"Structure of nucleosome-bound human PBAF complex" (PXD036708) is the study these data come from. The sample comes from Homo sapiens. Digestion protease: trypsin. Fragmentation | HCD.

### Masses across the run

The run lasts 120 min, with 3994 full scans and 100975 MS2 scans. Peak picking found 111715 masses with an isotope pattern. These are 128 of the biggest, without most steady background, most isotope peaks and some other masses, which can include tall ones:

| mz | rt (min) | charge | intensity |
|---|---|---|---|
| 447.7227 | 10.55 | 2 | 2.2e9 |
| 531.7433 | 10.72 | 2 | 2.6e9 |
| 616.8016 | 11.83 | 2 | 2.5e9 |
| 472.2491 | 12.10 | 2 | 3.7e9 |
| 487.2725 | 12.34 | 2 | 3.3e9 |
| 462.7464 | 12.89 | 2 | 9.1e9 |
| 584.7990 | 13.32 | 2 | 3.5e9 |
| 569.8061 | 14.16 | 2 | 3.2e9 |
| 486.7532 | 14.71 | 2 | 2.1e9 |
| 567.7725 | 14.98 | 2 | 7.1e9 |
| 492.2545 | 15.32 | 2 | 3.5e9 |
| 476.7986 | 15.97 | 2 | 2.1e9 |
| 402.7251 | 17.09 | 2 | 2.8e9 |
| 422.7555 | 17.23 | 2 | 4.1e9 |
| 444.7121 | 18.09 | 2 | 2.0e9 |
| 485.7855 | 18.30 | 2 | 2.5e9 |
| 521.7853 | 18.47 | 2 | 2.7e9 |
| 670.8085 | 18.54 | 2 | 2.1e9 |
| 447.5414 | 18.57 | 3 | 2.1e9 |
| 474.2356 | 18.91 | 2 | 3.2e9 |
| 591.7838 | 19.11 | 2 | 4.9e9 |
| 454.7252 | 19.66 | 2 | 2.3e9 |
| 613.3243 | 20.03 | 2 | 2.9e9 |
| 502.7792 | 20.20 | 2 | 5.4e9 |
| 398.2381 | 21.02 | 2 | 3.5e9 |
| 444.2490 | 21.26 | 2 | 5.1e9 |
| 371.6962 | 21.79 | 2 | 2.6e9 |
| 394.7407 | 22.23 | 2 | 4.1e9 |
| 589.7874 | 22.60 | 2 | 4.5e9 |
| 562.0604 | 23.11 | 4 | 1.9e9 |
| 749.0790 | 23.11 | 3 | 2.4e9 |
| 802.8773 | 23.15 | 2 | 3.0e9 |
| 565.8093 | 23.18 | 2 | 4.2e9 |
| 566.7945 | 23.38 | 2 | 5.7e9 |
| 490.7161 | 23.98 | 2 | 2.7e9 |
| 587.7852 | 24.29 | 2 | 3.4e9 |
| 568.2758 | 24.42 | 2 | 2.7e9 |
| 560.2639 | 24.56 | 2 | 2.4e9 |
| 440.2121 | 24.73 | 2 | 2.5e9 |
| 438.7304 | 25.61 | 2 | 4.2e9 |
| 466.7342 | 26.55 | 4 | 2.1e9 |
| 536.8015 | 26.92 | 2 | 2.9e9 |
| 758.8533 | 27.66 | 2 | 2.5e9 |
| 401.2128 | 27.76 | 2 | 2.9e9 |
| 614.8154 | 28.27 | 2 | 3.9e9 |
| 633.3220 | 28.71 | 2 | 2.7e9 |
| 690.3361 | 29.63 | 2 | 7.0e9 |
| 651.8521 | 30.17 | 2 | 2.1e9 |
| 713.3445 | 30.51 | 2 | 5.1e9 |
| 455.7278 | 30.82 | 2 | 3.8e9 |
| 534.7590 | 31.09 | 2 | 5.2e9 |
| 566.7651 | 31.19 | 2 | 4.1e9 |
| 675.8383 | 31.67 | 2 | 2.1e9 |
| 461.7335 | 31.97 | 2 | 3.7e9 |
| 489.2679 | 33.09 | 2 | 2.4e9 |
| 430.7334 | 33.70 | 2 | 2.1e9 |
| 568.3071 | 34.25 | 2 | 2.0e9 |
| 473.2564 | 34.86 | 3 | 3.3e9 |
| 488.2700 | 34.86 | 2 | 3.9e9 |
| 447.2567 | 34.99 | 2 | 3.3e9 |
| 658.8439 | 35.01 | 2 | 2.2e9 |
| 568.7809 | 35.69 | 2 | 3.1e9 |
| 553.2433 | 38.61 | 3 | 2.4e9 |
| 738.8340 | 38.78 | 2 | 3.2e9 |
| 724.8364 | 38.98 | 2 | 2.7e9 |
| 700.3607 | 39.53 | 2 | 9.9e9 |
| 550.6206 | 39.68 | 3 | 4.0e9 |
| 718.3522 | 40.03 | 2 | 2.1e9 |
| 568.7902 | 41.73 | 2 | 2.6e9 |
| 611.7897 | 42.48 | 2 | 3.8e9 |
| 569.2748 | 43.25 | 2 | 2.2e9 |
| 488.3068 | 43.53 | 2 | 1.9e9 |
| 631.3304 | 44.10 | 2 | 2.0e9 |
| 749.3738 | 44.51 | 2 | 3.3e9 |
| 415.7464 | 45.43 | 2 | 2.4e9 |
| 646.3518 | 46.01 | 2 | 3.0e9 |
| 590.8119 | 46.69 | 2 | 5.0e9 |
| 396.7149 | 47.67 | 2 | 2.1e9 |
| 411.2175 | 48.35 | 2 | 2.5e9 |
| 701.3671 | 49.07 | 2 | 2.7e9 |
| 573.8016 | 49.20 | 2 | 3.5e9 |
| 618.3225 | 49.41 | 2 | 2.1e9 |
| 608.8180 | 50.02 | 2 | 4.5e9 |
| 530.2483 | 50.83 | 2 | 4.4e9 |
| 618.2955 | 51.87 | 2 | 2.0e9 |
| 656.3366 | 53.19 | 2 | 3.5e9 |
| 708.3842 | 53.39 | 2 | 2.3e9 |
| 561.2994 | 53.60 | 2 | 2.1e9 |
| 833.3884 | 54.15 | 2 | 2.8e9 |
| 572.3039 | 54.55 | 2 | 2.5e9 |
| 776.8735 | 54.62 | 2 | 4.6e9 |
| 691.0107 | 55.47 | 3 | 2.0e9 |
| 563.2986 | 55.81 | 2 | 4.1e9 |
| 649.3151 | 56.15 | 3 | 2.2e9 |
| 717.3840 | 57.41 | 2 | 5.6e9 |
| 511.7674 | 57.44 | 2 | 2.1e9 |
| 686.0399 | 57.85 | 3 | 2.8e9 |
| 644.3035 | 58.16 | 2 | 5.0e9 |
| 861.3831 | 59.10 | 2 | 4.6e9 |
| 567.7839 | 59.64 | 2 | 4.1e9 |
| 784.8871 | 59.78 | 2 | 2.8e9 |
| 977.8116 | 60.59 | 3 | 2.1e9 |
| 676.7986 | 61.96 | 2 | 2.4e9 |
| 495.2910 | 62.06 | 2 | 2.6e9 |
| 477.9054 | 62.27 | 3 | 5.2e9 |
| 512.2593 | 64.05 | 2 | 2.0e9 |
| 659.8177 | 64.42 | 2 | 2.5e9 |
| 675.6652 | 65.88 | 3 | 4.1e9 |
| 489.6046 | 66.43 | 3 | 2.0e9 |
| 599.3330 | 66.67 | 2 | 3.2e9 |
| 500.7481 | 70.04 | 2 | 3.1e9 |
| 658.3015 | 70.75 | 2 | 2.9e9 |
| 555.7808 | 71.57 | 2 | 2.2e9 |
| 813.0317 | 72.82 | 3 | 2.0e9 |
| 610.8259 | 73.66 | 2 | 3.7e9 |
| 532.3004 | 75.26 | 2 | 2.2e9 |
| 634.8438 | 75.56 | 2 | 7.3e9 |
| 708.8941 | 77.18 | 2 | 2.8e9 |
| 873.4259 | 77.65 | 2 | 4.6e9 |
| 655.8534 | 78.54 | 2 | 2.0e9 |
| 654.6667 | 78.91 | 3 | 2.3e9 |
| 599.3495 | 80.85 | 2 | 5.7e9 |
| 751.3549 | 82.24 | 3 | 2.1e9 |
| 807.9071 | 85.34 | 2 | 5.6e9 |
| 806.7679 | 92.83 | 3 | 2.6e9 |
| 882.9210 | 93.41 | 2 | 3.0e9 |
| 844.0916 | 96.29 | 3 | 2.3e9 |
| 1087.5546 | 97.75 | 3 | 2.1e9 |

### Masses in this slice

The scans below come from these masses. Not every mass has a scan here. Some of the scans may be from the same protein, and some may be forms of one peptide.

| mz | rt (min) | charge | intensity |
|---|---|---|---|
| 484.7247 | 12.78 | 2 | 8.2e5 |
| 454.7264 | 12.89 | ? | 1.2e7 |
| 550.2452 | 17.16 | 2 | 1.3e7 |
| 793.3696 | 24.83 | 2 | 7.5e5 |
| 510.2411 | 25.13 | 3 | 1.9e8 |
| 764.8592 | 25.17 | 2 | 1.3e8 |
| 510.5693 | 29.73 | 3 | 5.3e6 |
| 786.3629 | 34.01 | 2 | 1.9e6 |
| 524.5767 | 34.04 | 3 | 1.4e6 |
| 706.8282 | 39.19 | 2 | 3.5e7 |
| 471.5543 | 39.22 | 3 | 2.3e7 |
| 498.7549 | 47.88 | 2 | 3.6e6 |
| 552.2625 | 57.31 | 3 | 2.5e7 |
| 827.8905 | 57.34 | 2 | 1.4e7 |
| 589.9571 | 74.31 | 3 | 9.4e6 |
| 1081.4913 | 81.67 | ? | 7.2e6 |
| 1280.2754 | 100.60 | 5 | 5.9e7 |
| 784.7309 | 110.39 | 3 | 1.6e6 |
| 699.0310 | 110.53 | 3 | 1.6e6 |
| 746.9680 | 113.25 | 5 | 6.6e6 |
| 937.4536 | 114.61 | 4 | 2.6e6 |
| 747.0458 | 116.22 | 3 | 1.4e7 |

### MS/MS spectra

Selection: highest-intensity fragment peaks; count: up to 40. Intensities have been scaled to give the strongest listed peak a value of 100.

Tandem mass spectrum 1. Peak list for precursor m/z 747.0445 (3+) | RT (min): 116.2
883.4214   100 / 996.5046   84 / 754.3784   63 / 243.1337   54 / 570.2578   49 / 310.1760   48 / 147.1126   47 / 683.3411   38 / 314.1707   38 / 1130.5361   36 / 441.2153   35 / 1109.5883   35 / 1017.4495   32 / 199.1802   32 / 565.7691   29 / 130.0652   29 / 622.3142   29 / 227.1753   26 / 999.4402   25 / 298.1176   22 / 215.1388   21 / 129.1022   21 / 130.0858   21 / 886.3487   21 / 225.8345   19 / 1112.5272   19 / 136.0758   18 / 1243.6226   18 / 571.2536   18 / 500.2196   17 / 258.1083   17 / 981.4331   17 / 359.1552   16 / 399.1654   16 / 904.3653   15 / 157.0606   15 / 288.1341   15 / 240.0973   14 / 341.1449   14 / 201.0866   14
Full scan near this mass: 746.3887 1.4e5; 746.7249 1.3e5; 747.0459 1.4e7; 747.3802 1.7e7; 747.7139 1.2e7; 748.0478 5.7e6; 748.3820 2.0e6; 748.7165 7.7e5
Plausible peptides:
#1 EWTEQETLLLLEALEMYK, probability 99%
From: SWI/SNF complex subunit SMARCC1 (SMARCC1, Q92922) (or a close relative)
Peak assignments: y1-H2O = 129.1022, y1-NH3 = 130.0858, Imm-Y = 136.0758, y1 = 147.1126, int. LL-CO = 199.1802, int. EA = 201.0866, int. TL = 215.1388, int. LL = 227.1753, int. EQ-H2O = 240.0973, int. LE = 243.1337, int. EQ = 258.1083, a2 = 288.1341, b2-H2O = 298.1176, y2 = 310.1760, int. LEA = 314.1707, int. TEQ-H2O = 341.1449, int. TEQ = 359.1552, b3-H2O = 399.1654, y3 = 441.2153, y4 = 570.2578, y5 = 683.3411, y6 = 754.3784, y7 = 883.4214, b7-H2O = 886.3487, b7 = 904.3653, y8 = 996.5046, b8-H2O = 999.4402, b8 = 1017.4495, y9 = 1109.5883, b9-H2O = 1112.5272, b9 = 1130.5361, b10 = 1243.6226

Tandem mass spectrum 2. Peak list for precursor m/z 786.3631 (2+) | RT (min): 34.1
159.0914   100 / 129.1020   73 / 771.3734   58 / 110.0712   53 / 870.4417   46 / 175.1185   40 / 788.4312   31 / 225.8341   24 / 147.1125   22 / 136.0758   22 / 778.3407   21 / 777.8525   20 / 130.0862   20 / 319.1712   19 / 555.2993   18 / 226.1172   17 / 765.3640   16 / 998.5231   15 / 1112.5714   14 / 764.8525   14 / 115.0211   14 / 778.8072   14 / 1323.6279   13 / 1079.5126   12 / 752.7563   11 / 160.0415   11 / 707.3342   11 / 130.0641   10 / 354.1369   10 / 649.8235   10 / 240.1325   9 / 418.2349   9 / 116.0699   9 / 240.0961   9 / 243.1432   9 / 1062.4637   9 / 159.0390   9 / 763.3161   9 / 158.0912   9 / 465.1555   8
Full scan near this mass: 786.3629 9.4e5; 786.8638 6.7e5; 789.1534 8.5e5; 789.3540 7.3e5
Plausible peptides:
#1 (+43.01)-DDWNKVSEHVGSR, probability 85%
#2 another sequence or form, probability 15%
From: SWI/SNF complex subunit SMARCC1 (SMARCC1, Q92922) (or a close relative)
Peak assignments: Imm-H = 110.0712, y1-NH3 = 158.0912, b1 = 159.0390, Imm-W = 159.0914, y1 = 175.1185, int. NK = 243.1432, y3 = 319.1712, int. SEH = 354.1369, y4 = 418.2349, y5 = 555.2993, y11^2 = 649.8235, y12^2 = 707.3342, y7 = 771.3734, p-NH3^2 = 777.8525, y8 = 870.4417, y9 = 998.5231, y10 = 1112.5714

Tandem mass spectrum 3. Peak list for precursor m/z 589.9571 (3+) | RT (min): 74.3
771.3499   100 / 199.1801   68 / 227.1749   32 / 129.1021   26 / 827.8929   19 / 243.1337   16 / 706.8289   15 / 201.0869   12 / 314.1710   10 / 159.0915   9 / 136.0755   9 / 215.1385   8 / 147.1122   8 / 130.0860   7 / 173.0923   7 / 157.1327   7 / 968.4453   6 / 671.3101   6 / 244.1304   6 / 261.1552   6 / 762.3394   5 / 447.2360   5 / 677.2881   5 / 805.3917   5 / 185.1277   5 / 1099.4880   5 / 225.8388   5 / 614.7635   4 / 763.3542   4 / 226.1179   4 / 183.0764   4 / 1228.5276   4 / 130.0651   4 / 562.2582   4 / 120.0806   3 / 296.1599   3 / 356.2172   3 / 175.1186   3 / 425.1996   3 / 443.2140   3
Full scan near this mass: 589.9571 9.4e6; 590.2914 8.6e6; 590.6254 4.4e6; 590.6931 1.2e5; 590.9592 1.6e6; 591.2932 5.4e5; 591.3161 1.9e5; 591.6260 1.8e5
Plausible peptides:
#1 LLEALEMYKDDWNK, probability 99%
From: SWI/SNF complex subunit SMARCC1 (SMARCC1, Q92922) (or a close relative)
Peak assignments: y1-H2O = 129.1021, y1-NH3 = 130.0860, Imm-Y = 136.0755, y1 = 147.1122, int. AL-CO = 157.1327, Imm-W = 159.0915, int. EA-CO = 173.0923, int. EA-H2O = 183.0764, int. AL = 185.1277, a2 = 199.1801, int. EA = 201.0869, int. LE-CO = 215.1385, b2 = 227.1749, int. LE = 243.1337, y2-NH3 = 244.1304, y2 = 261.1552, int. LEA-H2O = 296.1599, int. LEA = 314.1710, b3 = 356.2172, int. EALE = 443.2140, y3 = 447.2360, y4 = 562.2582, y9^2 = 614.7635, y10^2 = 671.3101, y5 = 677.2881, y11^2 = 706.8289, y12-H2O^2 = 762.3394, y12^2 = 771.3499, y13^2 = 827.8929, y7 = 968.4453, y8 = 1099.4880, y9 = 1228.5276

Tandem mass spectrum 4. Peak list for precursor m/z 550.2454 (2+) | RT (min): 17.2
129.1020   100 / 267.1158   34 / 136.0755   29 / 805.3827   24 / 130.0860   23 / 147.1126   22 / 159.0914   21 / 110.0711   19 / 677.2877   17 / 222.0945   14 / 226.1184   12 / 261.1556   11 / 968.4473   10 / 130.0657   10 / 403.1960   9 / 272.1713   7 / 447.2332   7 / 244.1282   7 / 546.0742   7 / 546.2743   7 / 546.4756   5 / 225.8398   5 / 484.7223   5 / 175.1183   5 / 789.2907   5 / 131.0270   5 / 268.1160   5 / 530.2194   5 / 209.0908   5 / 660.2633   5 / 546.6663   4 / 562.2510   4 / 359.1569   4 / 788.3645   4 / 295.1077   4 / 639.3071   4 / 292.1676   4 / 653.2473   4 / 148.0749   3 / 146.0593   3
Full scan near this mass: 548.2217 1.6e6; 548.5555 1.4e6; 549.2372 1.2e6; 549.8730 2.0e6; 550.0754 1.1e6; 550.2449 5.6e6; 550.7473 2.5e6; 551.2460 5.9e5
Relative to scan 3, this peptide measures about 668.37 Da lighter. Shared peaks include that scan's y1, y2, y3, y5 and y7.
Plausible peptides:
#1 MYKDDWNK, probability 99%
From: SWI/SNF complex subunit SMARCC1 (SMARCC1, Q92922) (or a close relative)
Peak assignments: y1-H2O = 129.1020, y1-NH3 = 130.0860, Imm-Y = 136.0755, y1 = 147.1126, Imm-W = 159.0914, y2-NH3 = 244.1282, y2 = 261.1556, a2 = 267.1158, int. YK = 292.1676, b2 = 295.1077, int. KDD = 359.1569, y6^2 = 403.1960, y3 = 447.2332, y7^2 = 484.7223, y5-NH3 = 660.2633, y5 = 677.2877, y6-NH3 = 788.3645, y6 = 805.3827, y7 = 968.4473

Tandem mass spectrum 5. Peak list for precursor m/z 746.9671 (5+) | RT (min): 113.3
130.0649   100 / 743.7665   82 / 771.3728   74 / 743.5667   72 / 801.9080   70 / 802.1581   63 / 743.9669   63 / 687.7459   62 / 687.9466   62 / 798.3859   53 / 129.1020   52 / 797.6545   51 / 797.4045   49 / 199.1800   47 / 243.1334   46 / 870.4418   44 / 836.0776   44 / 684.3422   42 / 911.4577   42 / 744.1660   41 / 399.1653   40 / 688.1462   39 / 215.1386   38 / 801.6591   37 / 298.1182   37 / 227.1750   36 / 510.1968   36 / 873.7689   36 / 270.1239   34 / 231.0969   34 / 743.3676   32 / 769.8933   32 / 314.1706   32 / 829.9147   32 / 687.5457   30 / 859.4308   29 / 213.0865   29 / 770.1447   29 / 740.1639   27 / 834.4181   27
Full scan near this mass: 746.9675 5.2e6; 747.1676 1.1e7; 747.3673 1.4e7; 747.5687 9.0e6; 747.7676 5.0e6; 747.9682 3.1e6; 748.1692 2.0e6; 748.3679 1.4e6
Plausible peptides:
#1 (-18.01)-EWTEQETLLLLEALEMYKDDWNKVSEHVGSR, probability 35%
#2 another sequence or form, probability 65%
From: SWI/SNF complex subunit SMARCC1 (SMARCC1, Q92922) (or a close relative), if the peptide is right
Peak assignments: a2 = 270.1239, b2 = 298.1182, int. LEA = 314.1706, b3 = 399.1653, b4-H2O = 510.1968, y6 = 684.3422, y29^5 = 687.5457, y29^5 13C = 687.7459, y29^5 13C2 = 687.9466, y29^5 13C3 = 688.1462, p-H2O^5 = 743.3676, p-NH3^5 = 743.5667, p-NH3^5 13C = 743.7665, p-NH3^5 13C2 = 743.9669, p-NH3^5 13C3 = 744.1660, y7 = 771.3728, y21^3 = 836.0776, y8 = 870.4418, y22^3 = 873.7689, y23^3 = 911.4577

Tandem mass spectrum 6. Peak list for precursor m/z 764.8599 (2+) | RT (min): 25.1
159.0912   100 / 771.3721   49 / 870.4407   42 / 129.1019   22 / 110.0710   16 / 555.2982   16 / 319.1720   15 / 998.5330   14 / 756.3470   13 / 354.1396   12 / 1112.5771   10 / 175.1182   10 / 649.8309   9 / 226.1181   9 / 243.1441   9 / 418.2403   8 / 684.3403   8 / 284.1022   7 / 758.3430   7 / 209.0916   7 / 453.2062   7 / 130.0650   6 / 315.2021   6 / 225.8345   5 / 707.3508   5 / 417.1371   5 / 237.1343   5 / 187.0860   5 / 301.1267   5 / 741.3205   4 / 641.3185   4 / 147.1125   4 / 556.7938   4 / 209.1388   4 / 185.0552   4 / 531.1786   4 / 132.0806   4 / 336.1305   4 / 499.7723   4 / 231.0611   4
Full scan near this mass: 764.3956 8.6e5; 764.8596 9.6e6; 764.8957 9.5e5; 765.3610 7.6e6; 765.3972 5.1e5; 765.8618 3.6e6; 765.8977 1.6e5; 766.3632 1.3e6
Relative to scan 2, this peptide measures about 43.01 Da lighter. Recurring here: that scan's y4, y5, y7, y8, y9, y10, y11^2 and y12^2.
Plausible peptides:
#1 DDWNKVSEHVGSR, probability 99%
From: SWI/SNF complex subunit SMARCC1 (SMARCC1, Q92922) (or a close relative)
Peak assignments: Imm-H = 110.0710, Imm-W = 159.0912, y1 = 175.1182, int. HV-CO = 209.1388, b2 = 231.0611, int. HV = 237.1343, int. NK = 243.1441, int. WN = 301.1267, int. KVS = 315.2021, y3 = 319.1720, int. SEH-H2O = 336.1305, int. SEH = 354.1396, b3 = 417.1371, y4 = 418.2403, int. VSEH = 453.2062, y9^2 = 499.7723, b4 = 531.1786, y5 = 555.2982, y10^2 = 556.7938, y11-NH3^2 = 641.3185, y11^2 = 649.8309, y6 = 684.3403, y12^2 = 707.3508, b6-NH3 = 741.3205, p-NH3^2 = 756.3470, b6 = 758.3430, y7 = 771.3721, y8 = 870.4407, y9 = 998.5330, y10 = 1112.5771

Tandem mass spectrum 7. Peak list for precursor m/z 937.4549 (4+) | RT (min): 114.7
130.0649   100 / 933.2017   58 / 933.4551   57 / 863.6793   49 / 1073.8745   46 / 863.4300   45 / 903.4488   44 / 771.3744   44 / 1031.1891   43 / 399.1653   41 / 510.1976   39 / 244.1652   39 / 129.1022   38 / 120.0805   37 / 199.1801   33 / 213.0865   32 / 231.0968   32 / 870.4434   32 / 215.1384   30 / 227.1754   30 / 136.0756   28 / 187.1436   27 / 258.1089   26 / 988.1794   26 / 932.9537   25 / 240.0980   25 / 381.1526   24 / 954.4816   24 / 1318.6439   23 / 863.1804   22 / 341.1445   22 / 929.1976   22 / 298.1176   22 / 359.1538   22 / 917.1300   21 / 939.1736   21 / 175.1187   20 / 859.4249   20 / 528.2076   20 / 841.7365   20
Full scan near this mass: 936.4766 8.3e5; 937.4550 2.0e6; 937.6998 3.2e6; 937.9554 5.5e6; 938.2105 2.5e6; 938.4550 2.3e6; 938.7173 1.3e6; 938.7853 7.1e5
Plausible peptides:
#1 (-18.01)-EWTEQETLLLLEALEM(+15.99)YKDDWNKVSEHVGSR, probability 35%
#2 another sequence or form, probability 65%
From: SWI/SNF complex subunit SMARCC1 (SMARCC1, Q92922) (or a close relative), if the peptide is right
Peak assignments: Imm-Y = 136.0756, y1 = 175.1187, b2 = 298.1176, int. TEQ-H2O = 341.1445, int. TEQ = 359.1538, b3-H2O = 381.1526, b3 = 399.1653, b4-H2O = 510.1976, b4 = 528.2076, y7 = 771.3744, y29^4 = 863.1804, y29^4 13C = 863.4300, y29^4 13C2 = 863.6793, y8 = 870.4434, p-H2O^4 = 932.9537, p-NH3^4 = 933.2017, p-NH3^4 13C = 933.4551, y24^3 = 954.4816, y25^3 = 988.1794, y26^3 = 1031.1891, y27^3 = 1073.8745

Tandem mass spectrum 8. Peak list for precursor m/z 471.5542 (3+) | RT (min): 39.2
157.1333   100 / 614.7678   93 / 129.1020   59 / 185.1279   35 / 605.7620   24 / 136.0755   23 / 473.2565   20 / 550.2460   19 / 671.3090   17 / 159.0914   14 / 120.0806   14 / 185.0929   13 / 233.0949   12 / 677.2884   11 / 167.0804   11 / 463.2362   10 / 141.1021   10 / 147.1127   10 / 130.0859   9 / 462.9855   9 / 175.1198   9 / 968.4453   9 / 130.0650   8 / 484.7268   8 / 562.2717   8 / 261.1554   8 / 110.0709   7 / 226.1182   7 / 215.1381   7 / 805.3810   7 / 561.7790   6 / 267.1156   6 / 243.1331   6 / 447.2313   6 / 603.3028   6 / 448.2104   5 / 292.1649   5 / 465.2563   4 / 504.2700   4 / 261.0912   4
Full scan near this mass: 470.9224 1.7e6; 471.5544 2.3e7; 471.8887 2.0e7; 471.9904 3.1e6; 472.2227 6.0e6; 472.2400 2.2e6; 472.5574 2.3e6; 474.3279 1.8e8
Compared with scan 4, this peptide measures about 313.16 Da heavier. Recurring here: that scan's y1, y2, y3, y5, y6, y7 and y7^2.
Plausible peptides:
#1 ALEMYKDDWNK, probability 99%
From: SWI/SNF complex subunit SMARCC1 (SMARCC1, Q92922) (or a close relative)
Peak assignments: y1-H2O = 129.1020, y1-NH3 = 130.0859, Imm-Y = 136.0755, y1 = 147.1127, a2 = 157.1333, Imm-W = 159.0914, b2 = 185.1279, int. LE-CO = 215.1381, int. EM-CO = 233.0949, int. LE = 243.1331, int. EM = 261.0912, y2 = 261.1554, int. YK = 292.1649, y3 = 447.2313, y7^2 = 484.7268, y8^2 = 550.2460, y9-H2O^2 = 605.7620, y9^2 = 614.7678, y10^2 = 671.3090, y5 = 677.2884, y6 = 805.3810, y7 = 968.4453

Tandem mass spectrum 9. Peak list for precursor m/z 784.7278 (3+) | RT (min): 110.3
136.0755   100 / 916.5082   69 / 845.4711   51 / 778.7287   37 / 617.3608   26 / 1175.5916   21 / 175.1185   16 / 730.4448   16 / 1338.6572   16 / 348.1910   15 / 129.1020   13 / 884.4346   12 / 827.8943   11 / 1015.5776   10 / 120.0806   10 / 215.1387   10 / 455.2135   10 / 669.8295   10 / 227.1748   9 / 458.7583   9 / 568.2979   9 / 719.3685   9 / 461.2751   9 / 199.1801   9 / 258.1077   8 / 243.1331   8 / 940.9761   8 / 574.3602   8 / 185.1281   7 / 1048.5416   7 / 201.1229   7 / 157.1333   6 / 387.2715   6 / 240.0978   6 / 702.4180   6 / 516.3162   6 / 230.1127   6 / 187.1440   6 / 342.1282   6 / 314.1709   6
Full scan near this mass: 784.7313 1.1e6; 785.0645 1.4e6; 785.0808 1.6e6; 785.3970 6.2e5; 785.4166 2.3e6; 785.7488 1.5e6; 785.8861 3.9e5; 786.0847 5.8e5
Plausible peptides:
#1 QETLLLLEALEMYKDDWNK, probability 60%
#2 another sequence or form, probability 40%
From: SWI/SNF complex subunit SMARCC1 (SMARCC1, Q92922) (or a close relative), if the peptide is right
Peak assignments: y1-H2O = 129.1020, Imm-Y = 136.0755, a2 = 230.1127, b2-H2O = 240.0978, b2 = 258.1077, int. LEA = 314.1709, b3-NH3 = 342.1282, b4-NH3 = 455.2135, b5-NH3 = 568.2979, p-H2O^3 = 778.7287, y13^2 = 827.8943, y14^2 = 884.4346, y15^2 = 940.9761

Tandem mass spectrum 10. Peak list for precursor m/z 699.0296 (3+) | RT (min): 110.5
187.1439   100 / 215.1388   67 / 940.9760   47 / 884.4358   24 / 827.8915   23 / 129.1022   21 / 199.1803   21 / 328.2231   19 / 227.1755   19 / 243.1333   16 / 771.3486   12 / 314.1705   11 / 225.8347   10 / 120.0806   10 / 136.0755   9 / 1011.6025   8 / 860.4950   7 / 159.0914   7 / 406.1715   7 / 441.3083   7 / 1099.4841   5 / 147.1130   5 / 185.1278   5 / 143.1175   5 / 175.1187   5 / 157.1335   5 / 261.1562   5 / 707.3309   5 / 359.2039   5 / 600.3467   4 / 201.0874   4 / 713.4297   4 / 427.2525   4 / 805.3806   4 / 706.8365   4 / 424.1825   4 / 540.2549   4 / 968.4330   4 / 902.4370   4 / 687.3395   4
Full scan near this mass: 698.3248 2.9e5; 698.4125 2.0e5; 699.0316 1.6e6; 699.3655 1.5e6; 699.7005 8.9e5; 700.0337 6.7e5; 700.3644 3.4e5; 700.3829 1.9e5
Relative to scan 3, this peptide measures about 327.22 Da heavier. The peaks in common include scan 3's y1, y2, y8, y11^2, y12^2 and y13^2.
Plausible peptides:
#1 TLLLLEALEMYKDDWNK, probability 99%
From: SWI/SNF complex subunit SMARCC1 (SMARCC1, Q92922) (or a close relative)
Peak assignments: y1-H2O = 129.1022, Imm-Y = 136.0755, y1 = 147.1130, int. AL-CO = 157.1335, Imm-W = 159.0914, int. AL = 185.1278, a2 = 187.1439, int. LL-CO = 199.1803, int. EA = 201.0874, b2 = 215.1388, int. LL = 227.1755, int. LE = 243.1333, y2 = 261.1562, int. LEA = 314.1705, b3 = 328.2231, int. LLEA = 427.2525, b4 = 441.3083, y11^2 = 706.8365, y12^2 = 771.3486, y6 = 805.3806, y13^2 = 827.8915, y14^2 = 884.4358, y15^2 = 940.9760, y8 = 1099.4841

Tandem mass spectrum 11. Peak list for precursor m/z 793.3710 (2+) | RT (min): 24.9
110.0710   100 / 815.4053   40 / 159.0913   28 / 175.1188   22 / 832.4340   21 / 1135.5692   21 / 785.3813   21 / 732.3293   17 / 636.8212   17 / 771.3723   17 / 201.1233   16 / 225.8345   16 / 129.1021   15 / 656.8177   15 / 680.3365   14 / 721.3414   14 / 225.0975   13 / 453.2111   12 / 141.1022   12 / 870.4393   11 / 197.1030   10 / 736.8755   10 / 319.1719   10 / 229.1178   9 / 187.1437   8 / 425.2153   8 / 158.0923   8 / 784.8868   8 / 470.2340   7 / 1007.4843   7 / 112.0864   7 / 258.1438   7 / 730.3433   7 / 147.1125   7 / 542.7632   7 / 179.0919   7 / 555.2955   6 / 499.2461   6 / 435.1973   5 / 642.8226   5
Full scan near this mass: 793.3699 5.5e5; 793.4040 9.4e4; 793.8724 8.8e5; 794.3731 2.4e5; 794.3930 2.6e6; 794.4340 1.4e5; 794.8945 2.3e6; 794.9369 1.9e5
Plausible peptides:
#1 DDWNK(+57.02)VSEHVGSR, probability 15%
#2 (+57.02)-DDWNKVSEHVGSR, probability 15%
#3 another sequence or form, probability 70%
The doubt is over which residue is modified.
From: SWI/SNF complex subunit SMARCC1 (SMARCC1, Q92922) (or a close relative), if the peptide is right
Peak assignments for the first candidate: Imm-H = 110.0710, Imm-R-NH3 = 112.0864, y1-NH3 = 158.0923, Imm-W = 159.0913, y1 = 175.1188, y3 = 319.1719, int. VSEH = 453.2111, y5 = 555.2955, y7 = 771.3723, y8 = 870.4393

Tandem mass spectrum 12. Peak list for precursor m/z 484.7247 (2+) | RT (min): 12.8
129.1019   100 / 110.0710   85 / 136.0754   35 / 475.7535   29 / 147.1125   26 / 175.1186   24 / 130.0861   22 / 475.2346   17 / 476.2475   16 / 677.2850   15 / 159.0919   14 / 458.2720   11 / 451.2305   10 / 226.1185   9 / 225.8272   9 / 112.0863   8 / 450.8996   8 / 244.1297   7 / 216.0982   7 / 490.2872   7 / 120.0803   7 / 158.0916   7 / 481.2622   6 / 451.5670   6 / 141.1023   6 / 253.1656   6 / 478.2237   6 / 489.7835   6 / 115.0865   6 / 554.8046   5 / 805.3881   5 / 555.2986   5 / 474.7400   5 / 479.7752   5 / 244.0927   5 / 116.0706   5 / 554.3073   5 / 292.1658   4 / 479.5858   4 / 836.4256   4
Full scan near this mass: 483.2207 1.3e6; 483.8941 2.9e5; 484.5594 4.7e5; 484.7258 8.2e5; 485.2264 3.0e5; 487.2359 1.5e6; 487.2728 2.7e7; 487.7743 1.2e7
Relative to scan 4, the neutral mass is about 131.04 Da lighter. The peaks in common include scan 4's y1, y5 and y6.
Plausible peptides:
#1 YKDDWNK, probability 95%
From: SWI/SNF complex subunit SMARCC1 (SMARCC1, Q92922) (or a close relative)
Peak assignments: y1-H2O = 129.1019, y1-NH3 = 130.0861, Imm-Y = 136.0754, y1 = 147.1125, Imm-W = 159.0919, y2-NH3 = 244.1297, b2 = 292.1658, y5 = 677.2850, y6 = 805.3881

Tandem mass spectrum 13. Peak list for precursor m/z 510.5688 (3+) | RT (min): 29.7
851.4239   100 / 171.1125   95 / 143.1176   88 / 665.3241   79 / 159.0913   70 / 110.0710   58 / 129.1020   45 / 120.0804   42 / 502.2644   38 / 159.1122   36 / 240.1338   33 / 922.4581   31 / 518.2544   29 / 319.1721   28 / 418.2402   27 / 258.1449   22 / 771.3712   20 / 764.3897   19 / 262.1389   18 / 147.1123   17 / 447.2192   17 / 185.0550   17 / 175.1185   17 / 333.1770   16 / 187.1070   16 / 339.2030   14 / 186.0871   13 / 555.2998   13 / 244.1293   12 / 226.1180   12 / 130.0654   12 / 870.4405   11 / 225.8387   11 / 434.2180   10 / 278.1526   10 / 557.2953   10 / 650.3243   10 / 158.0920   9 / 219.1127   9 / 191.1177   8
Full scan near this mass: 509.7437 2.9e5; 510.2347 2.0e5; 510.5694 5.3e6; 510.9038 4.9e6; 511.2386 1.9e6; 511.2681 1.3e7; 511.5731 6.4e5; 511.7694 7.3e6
Relative to scan 6, the neutral mass is about 0.98 Da heavier. The peaks in common include that scan's y1, y3, y4, y5, y7 and y8. Moved by the same mass, divided by the ion's charge: scan 6's y11^2 to 650.3243.
Plausible peptides:
#1 DDWN(+0.98)KVSEHVGSR, probability 95%
From: SWI/SNF complex subunit SMARCC1 (SMARCC1, Q92922) (or a close relative)
Peak assignments: Imm-H = 110.0710, y1-NH3 = 158.0920, Imm-W = 159.0913, y1 = 175.1185, int. VGS-H2O = 226.1180, int. VGS = 244.1293, y5^2 = 278.1526, y3 = 319.1721, y4 = 418.2402, y5 = 555.2998, y11^2 = 650.3243, y7 = 771.3712, y8 = 870.4405

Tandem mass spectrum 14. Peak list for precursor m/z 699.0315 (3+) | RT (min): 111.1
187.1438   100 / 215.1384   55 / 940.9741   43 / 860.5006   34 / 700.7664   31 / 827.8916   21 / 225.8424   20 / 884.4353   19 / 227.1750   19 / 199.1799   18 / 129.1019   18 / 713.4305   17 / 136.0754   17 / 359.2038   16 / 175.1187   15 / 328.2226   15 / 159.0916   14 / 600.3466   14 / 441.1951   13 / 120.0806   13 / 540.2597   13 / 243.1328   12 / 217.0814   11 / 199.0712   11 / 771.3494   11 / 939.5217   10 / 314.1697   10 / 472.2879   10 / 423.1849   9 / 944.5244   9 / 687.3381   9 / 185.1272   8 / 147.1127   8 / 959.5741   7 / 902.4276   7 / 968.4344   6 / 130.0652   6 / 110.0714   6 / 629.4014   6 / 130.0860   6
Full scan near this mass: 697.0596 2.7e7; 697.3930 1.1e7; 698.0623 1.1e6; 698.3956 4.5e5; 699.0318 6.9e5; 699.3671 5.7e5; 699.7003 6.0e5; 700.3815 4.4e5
Same precursor as scan 10. The peaks in common include that scan's b2, b3, y1, y12^2, y13^2, y14^2 and y15^2.
Plausible peptides:
#1 TLLLLEALEMYKDDWNK, probability 90%
From: SWI/SNF complex subunit SMARCC1 (SMARCC1, Q92922) (or a close relative)
Peak assignments: y1-H2O = 129.1019, y1-NH3 = 130.0860, Imm-Y = 136.0754, y1 = 147.1127, Imm-W = 159.0916, int. AL = 185.1272, a2 = 187.1438, int. LL-CO = 199.1799, b2 = 215.1384, int. LL = 227.1750, int. LE = 243.1328, int. LEA = 314.1697, b3 = 328.2226, y12^2 = 771.3494, y13^2 = 827.8916, y14^2 = 884.4353, y15^2 = 940.9741

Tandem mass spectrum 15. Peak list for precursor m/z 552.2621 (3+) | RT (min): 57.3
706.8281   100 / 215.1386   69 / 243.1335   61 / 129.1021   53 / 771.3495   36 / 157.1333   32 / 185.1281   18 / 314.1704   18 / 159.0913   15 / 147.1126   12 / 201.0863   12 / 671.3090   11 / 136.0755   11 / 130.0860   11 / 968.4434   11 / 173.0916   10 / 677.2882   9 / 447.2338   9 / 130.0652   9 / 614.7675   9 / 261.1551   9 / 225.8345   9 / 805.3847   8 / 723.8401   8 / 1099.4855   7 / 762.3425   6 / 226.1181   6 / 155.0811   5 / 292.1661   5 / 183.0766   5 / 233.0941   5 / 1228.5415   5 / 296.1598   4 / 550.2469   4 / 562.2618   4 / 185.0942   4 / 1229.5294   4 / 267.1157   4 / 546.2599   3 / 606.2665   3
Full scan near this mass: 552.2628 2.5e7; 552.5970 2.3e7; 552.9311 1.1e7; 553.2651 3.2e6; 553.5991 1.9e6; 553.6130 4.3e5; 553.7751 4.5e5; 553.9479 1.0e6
Relative to scan 3, the neutral mass is about 113.08 Da lighter. Shared peaks include that scan's y4, y5, y7, y8, y9^2, y10^2, y11^2 and y12^2. Shifted by that mass: that scan's b3 to 243.1335 (b2 here).
Plausible peptides:
#1 LEALEMYKDDWNK, probability 99%
From: SWI/SNF complex subunit SMARCC1 (SMARCC1, Q92922) (or a close relative)
Peak assignments: y1-H2O = 129.1021, y1-NH3 = 130.0860, Imm-Y = 136.0755, y1 = 147.1126, int. AL-CO = 157.1333, Imm-W = 159.0913, int. EA-CO = 173.0916, int. EA-H2O = 183.0766, int. AL = 185.1281, int. EA = 201.0863, a2 = 215.1386, b2 = 243.1335, y2 = 261.1551, int. YK = 292.1661, b3-H2O = 296.1598, b3 = 314.1704, y3 = 447.2338, p-H2O^3 = 546.2599, y8^2 = 550.2469, y4 = 562.2618, y9^2 = 614.7675, y10^2 = 671.3090, y5 = 677.2882, y11^2 = 706.8281, y12-H2O^2 = 762.3425, y12^2 = 771.3495, y6 = 805.3847, y7 = 968.4434, y8 = 1099.4855

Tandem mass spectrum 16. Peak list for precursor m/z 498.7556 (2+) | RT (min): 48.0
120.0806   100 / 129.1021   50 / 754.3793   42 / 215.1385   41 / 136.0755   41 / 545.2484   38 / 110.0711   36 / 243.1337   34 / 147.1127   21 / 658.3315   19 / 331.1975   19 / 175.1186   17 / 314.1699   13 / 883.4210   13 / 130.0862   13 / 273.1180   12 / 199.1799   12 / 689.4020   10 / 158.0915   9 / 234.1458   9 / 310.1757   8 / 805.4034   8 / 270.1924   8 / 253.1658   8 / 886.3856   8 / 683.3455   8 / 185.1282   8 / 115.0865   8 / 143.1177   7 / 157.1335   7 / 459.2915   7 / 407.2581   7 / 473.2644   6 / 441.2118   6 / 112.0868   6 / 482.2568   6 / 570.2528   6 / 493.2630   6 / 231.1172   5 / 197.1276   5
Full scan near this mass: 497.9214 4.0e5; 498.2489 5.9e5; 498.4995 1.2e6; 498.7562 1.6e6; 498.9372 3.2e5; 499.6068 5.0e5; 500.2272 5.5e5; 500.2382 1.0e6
Against scan 15, this peptide measures about 658.27 Da lighter. Shared peaks include scan 15's b2, b3 and y1. Moved by the same mass: that scan's y7 to 310.1757 (y2 here), y8 to 441.2118 (y3 here).
Plausible peptides:
#1 LEALEMYK, probability 99%
From: SWI/SNF complex subunit SMARCC1 (SMARCC1, Q92922) (or a close relative)
Peak assignments: y1-H2O = 129.1021, y1-NH3 = 130.0862, Imm-Y = 136.0755, y1 = 147.1127, a2 = 215.1385, b2 = 243.1337, y2 = 310.1757, b3 = 314.1699, y3 = 441.2118, y4 = 570.2528, y5 = 683.3455, y6 = 754.3793, y7 = 883.4210

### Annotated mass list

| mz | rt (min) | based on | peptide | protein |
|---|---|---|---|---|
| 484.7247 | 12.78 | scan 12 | YKDDWNK | SMARCC1 (or a close relative) |
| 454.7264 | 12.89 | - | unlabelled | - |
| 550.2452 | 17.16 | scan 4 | MYKDDWNK | SMARCC1 (or a close relative) |
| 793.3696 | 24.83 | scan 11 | DDWNK(+57.02)VSEHVGSR (only a guess) | SMARCC1 (or a close relative), if the peptide is right |
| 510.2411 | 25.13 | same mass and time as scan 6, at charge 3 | DDWNKVSEHVGSR | SMARCC1 (or a close relative) |
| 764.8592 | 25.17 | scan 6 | DDWNKVSEHVGSR | SMARCC1 (or a close relative) |
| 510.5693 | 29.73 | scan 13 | DDWN(+0.98)KVSEHVGSR | SMARCC1 (or a close relative) |
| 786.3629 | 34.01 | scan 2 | (+43.01)-DDWNKVSEHVGSR | SMARCC1 (or a close relative) |
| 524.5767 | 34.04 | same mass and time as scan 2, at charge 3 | (+43.01)-DDWNKVSEHVGSR | SMARCC1 (or a close relative) |
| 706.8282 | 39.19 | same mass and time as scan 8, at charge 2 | ALEMYKDDWNK | SMARCC1 (or a close relative) |
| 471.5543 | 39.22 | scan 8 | ALEMYKDDWNK | SMARCC1 (or a close relative) |
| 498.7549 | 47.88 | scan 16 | LEALEMYK | SMARCC1 (or a close relative) |
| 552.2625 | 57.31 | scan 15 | LEALEMYKDDWNK | SMARCC1 (or a close relative) |
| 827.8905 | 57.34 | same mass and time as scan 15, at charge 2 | LEALEMYKDDWNK | SMARCC1 (or a close relative) |
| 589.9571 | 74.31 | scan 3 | LLEALEMYKDDWNK | SMARCC1 (or a close relative) |
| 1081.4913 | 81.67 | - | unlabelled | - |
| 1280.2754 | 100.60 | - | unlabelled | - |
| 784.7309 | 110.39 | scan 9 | QETLLLLEALEMYKDDWNK (uncertain) | SMARCC1 (or a close relative), if the peptide is right |
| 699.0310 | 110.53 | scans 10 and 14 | TLLLLEALEMYKDDWNK | SMARCC1 (or a close relative) |
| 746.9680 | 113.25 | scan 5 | (-18.01)-EWTEQETLLLLEALEMYKDDWNKVSEHVGSR (only a guess) | SMARCC1 (or a close relative), if the peptide is right |
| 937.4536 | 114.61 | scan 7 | (-18.01)-EWTEQETLLLLEALEM(+15.99)YKDDWNKVSEHVGSR (only a guess) | SMARCC1 (or a close relative), if the peptide is right |
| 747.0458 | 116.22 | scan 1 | EWTEQETLLLLEALEMYK | SMARCC1 (or a close relative) |

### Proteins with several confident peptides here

- Scans 1, 2, 3, 4, 6, 8, 10, 12, 13, 14, 15 and 16: 9 peptides of SWI/SNF complex subunit SMARCC1 (SMARCC1, Q92922). These scans cover residues 622-652 of its 1105 residues. Each could also come from a close relative. Scans 5, 7, 9 and 11 may belong here too.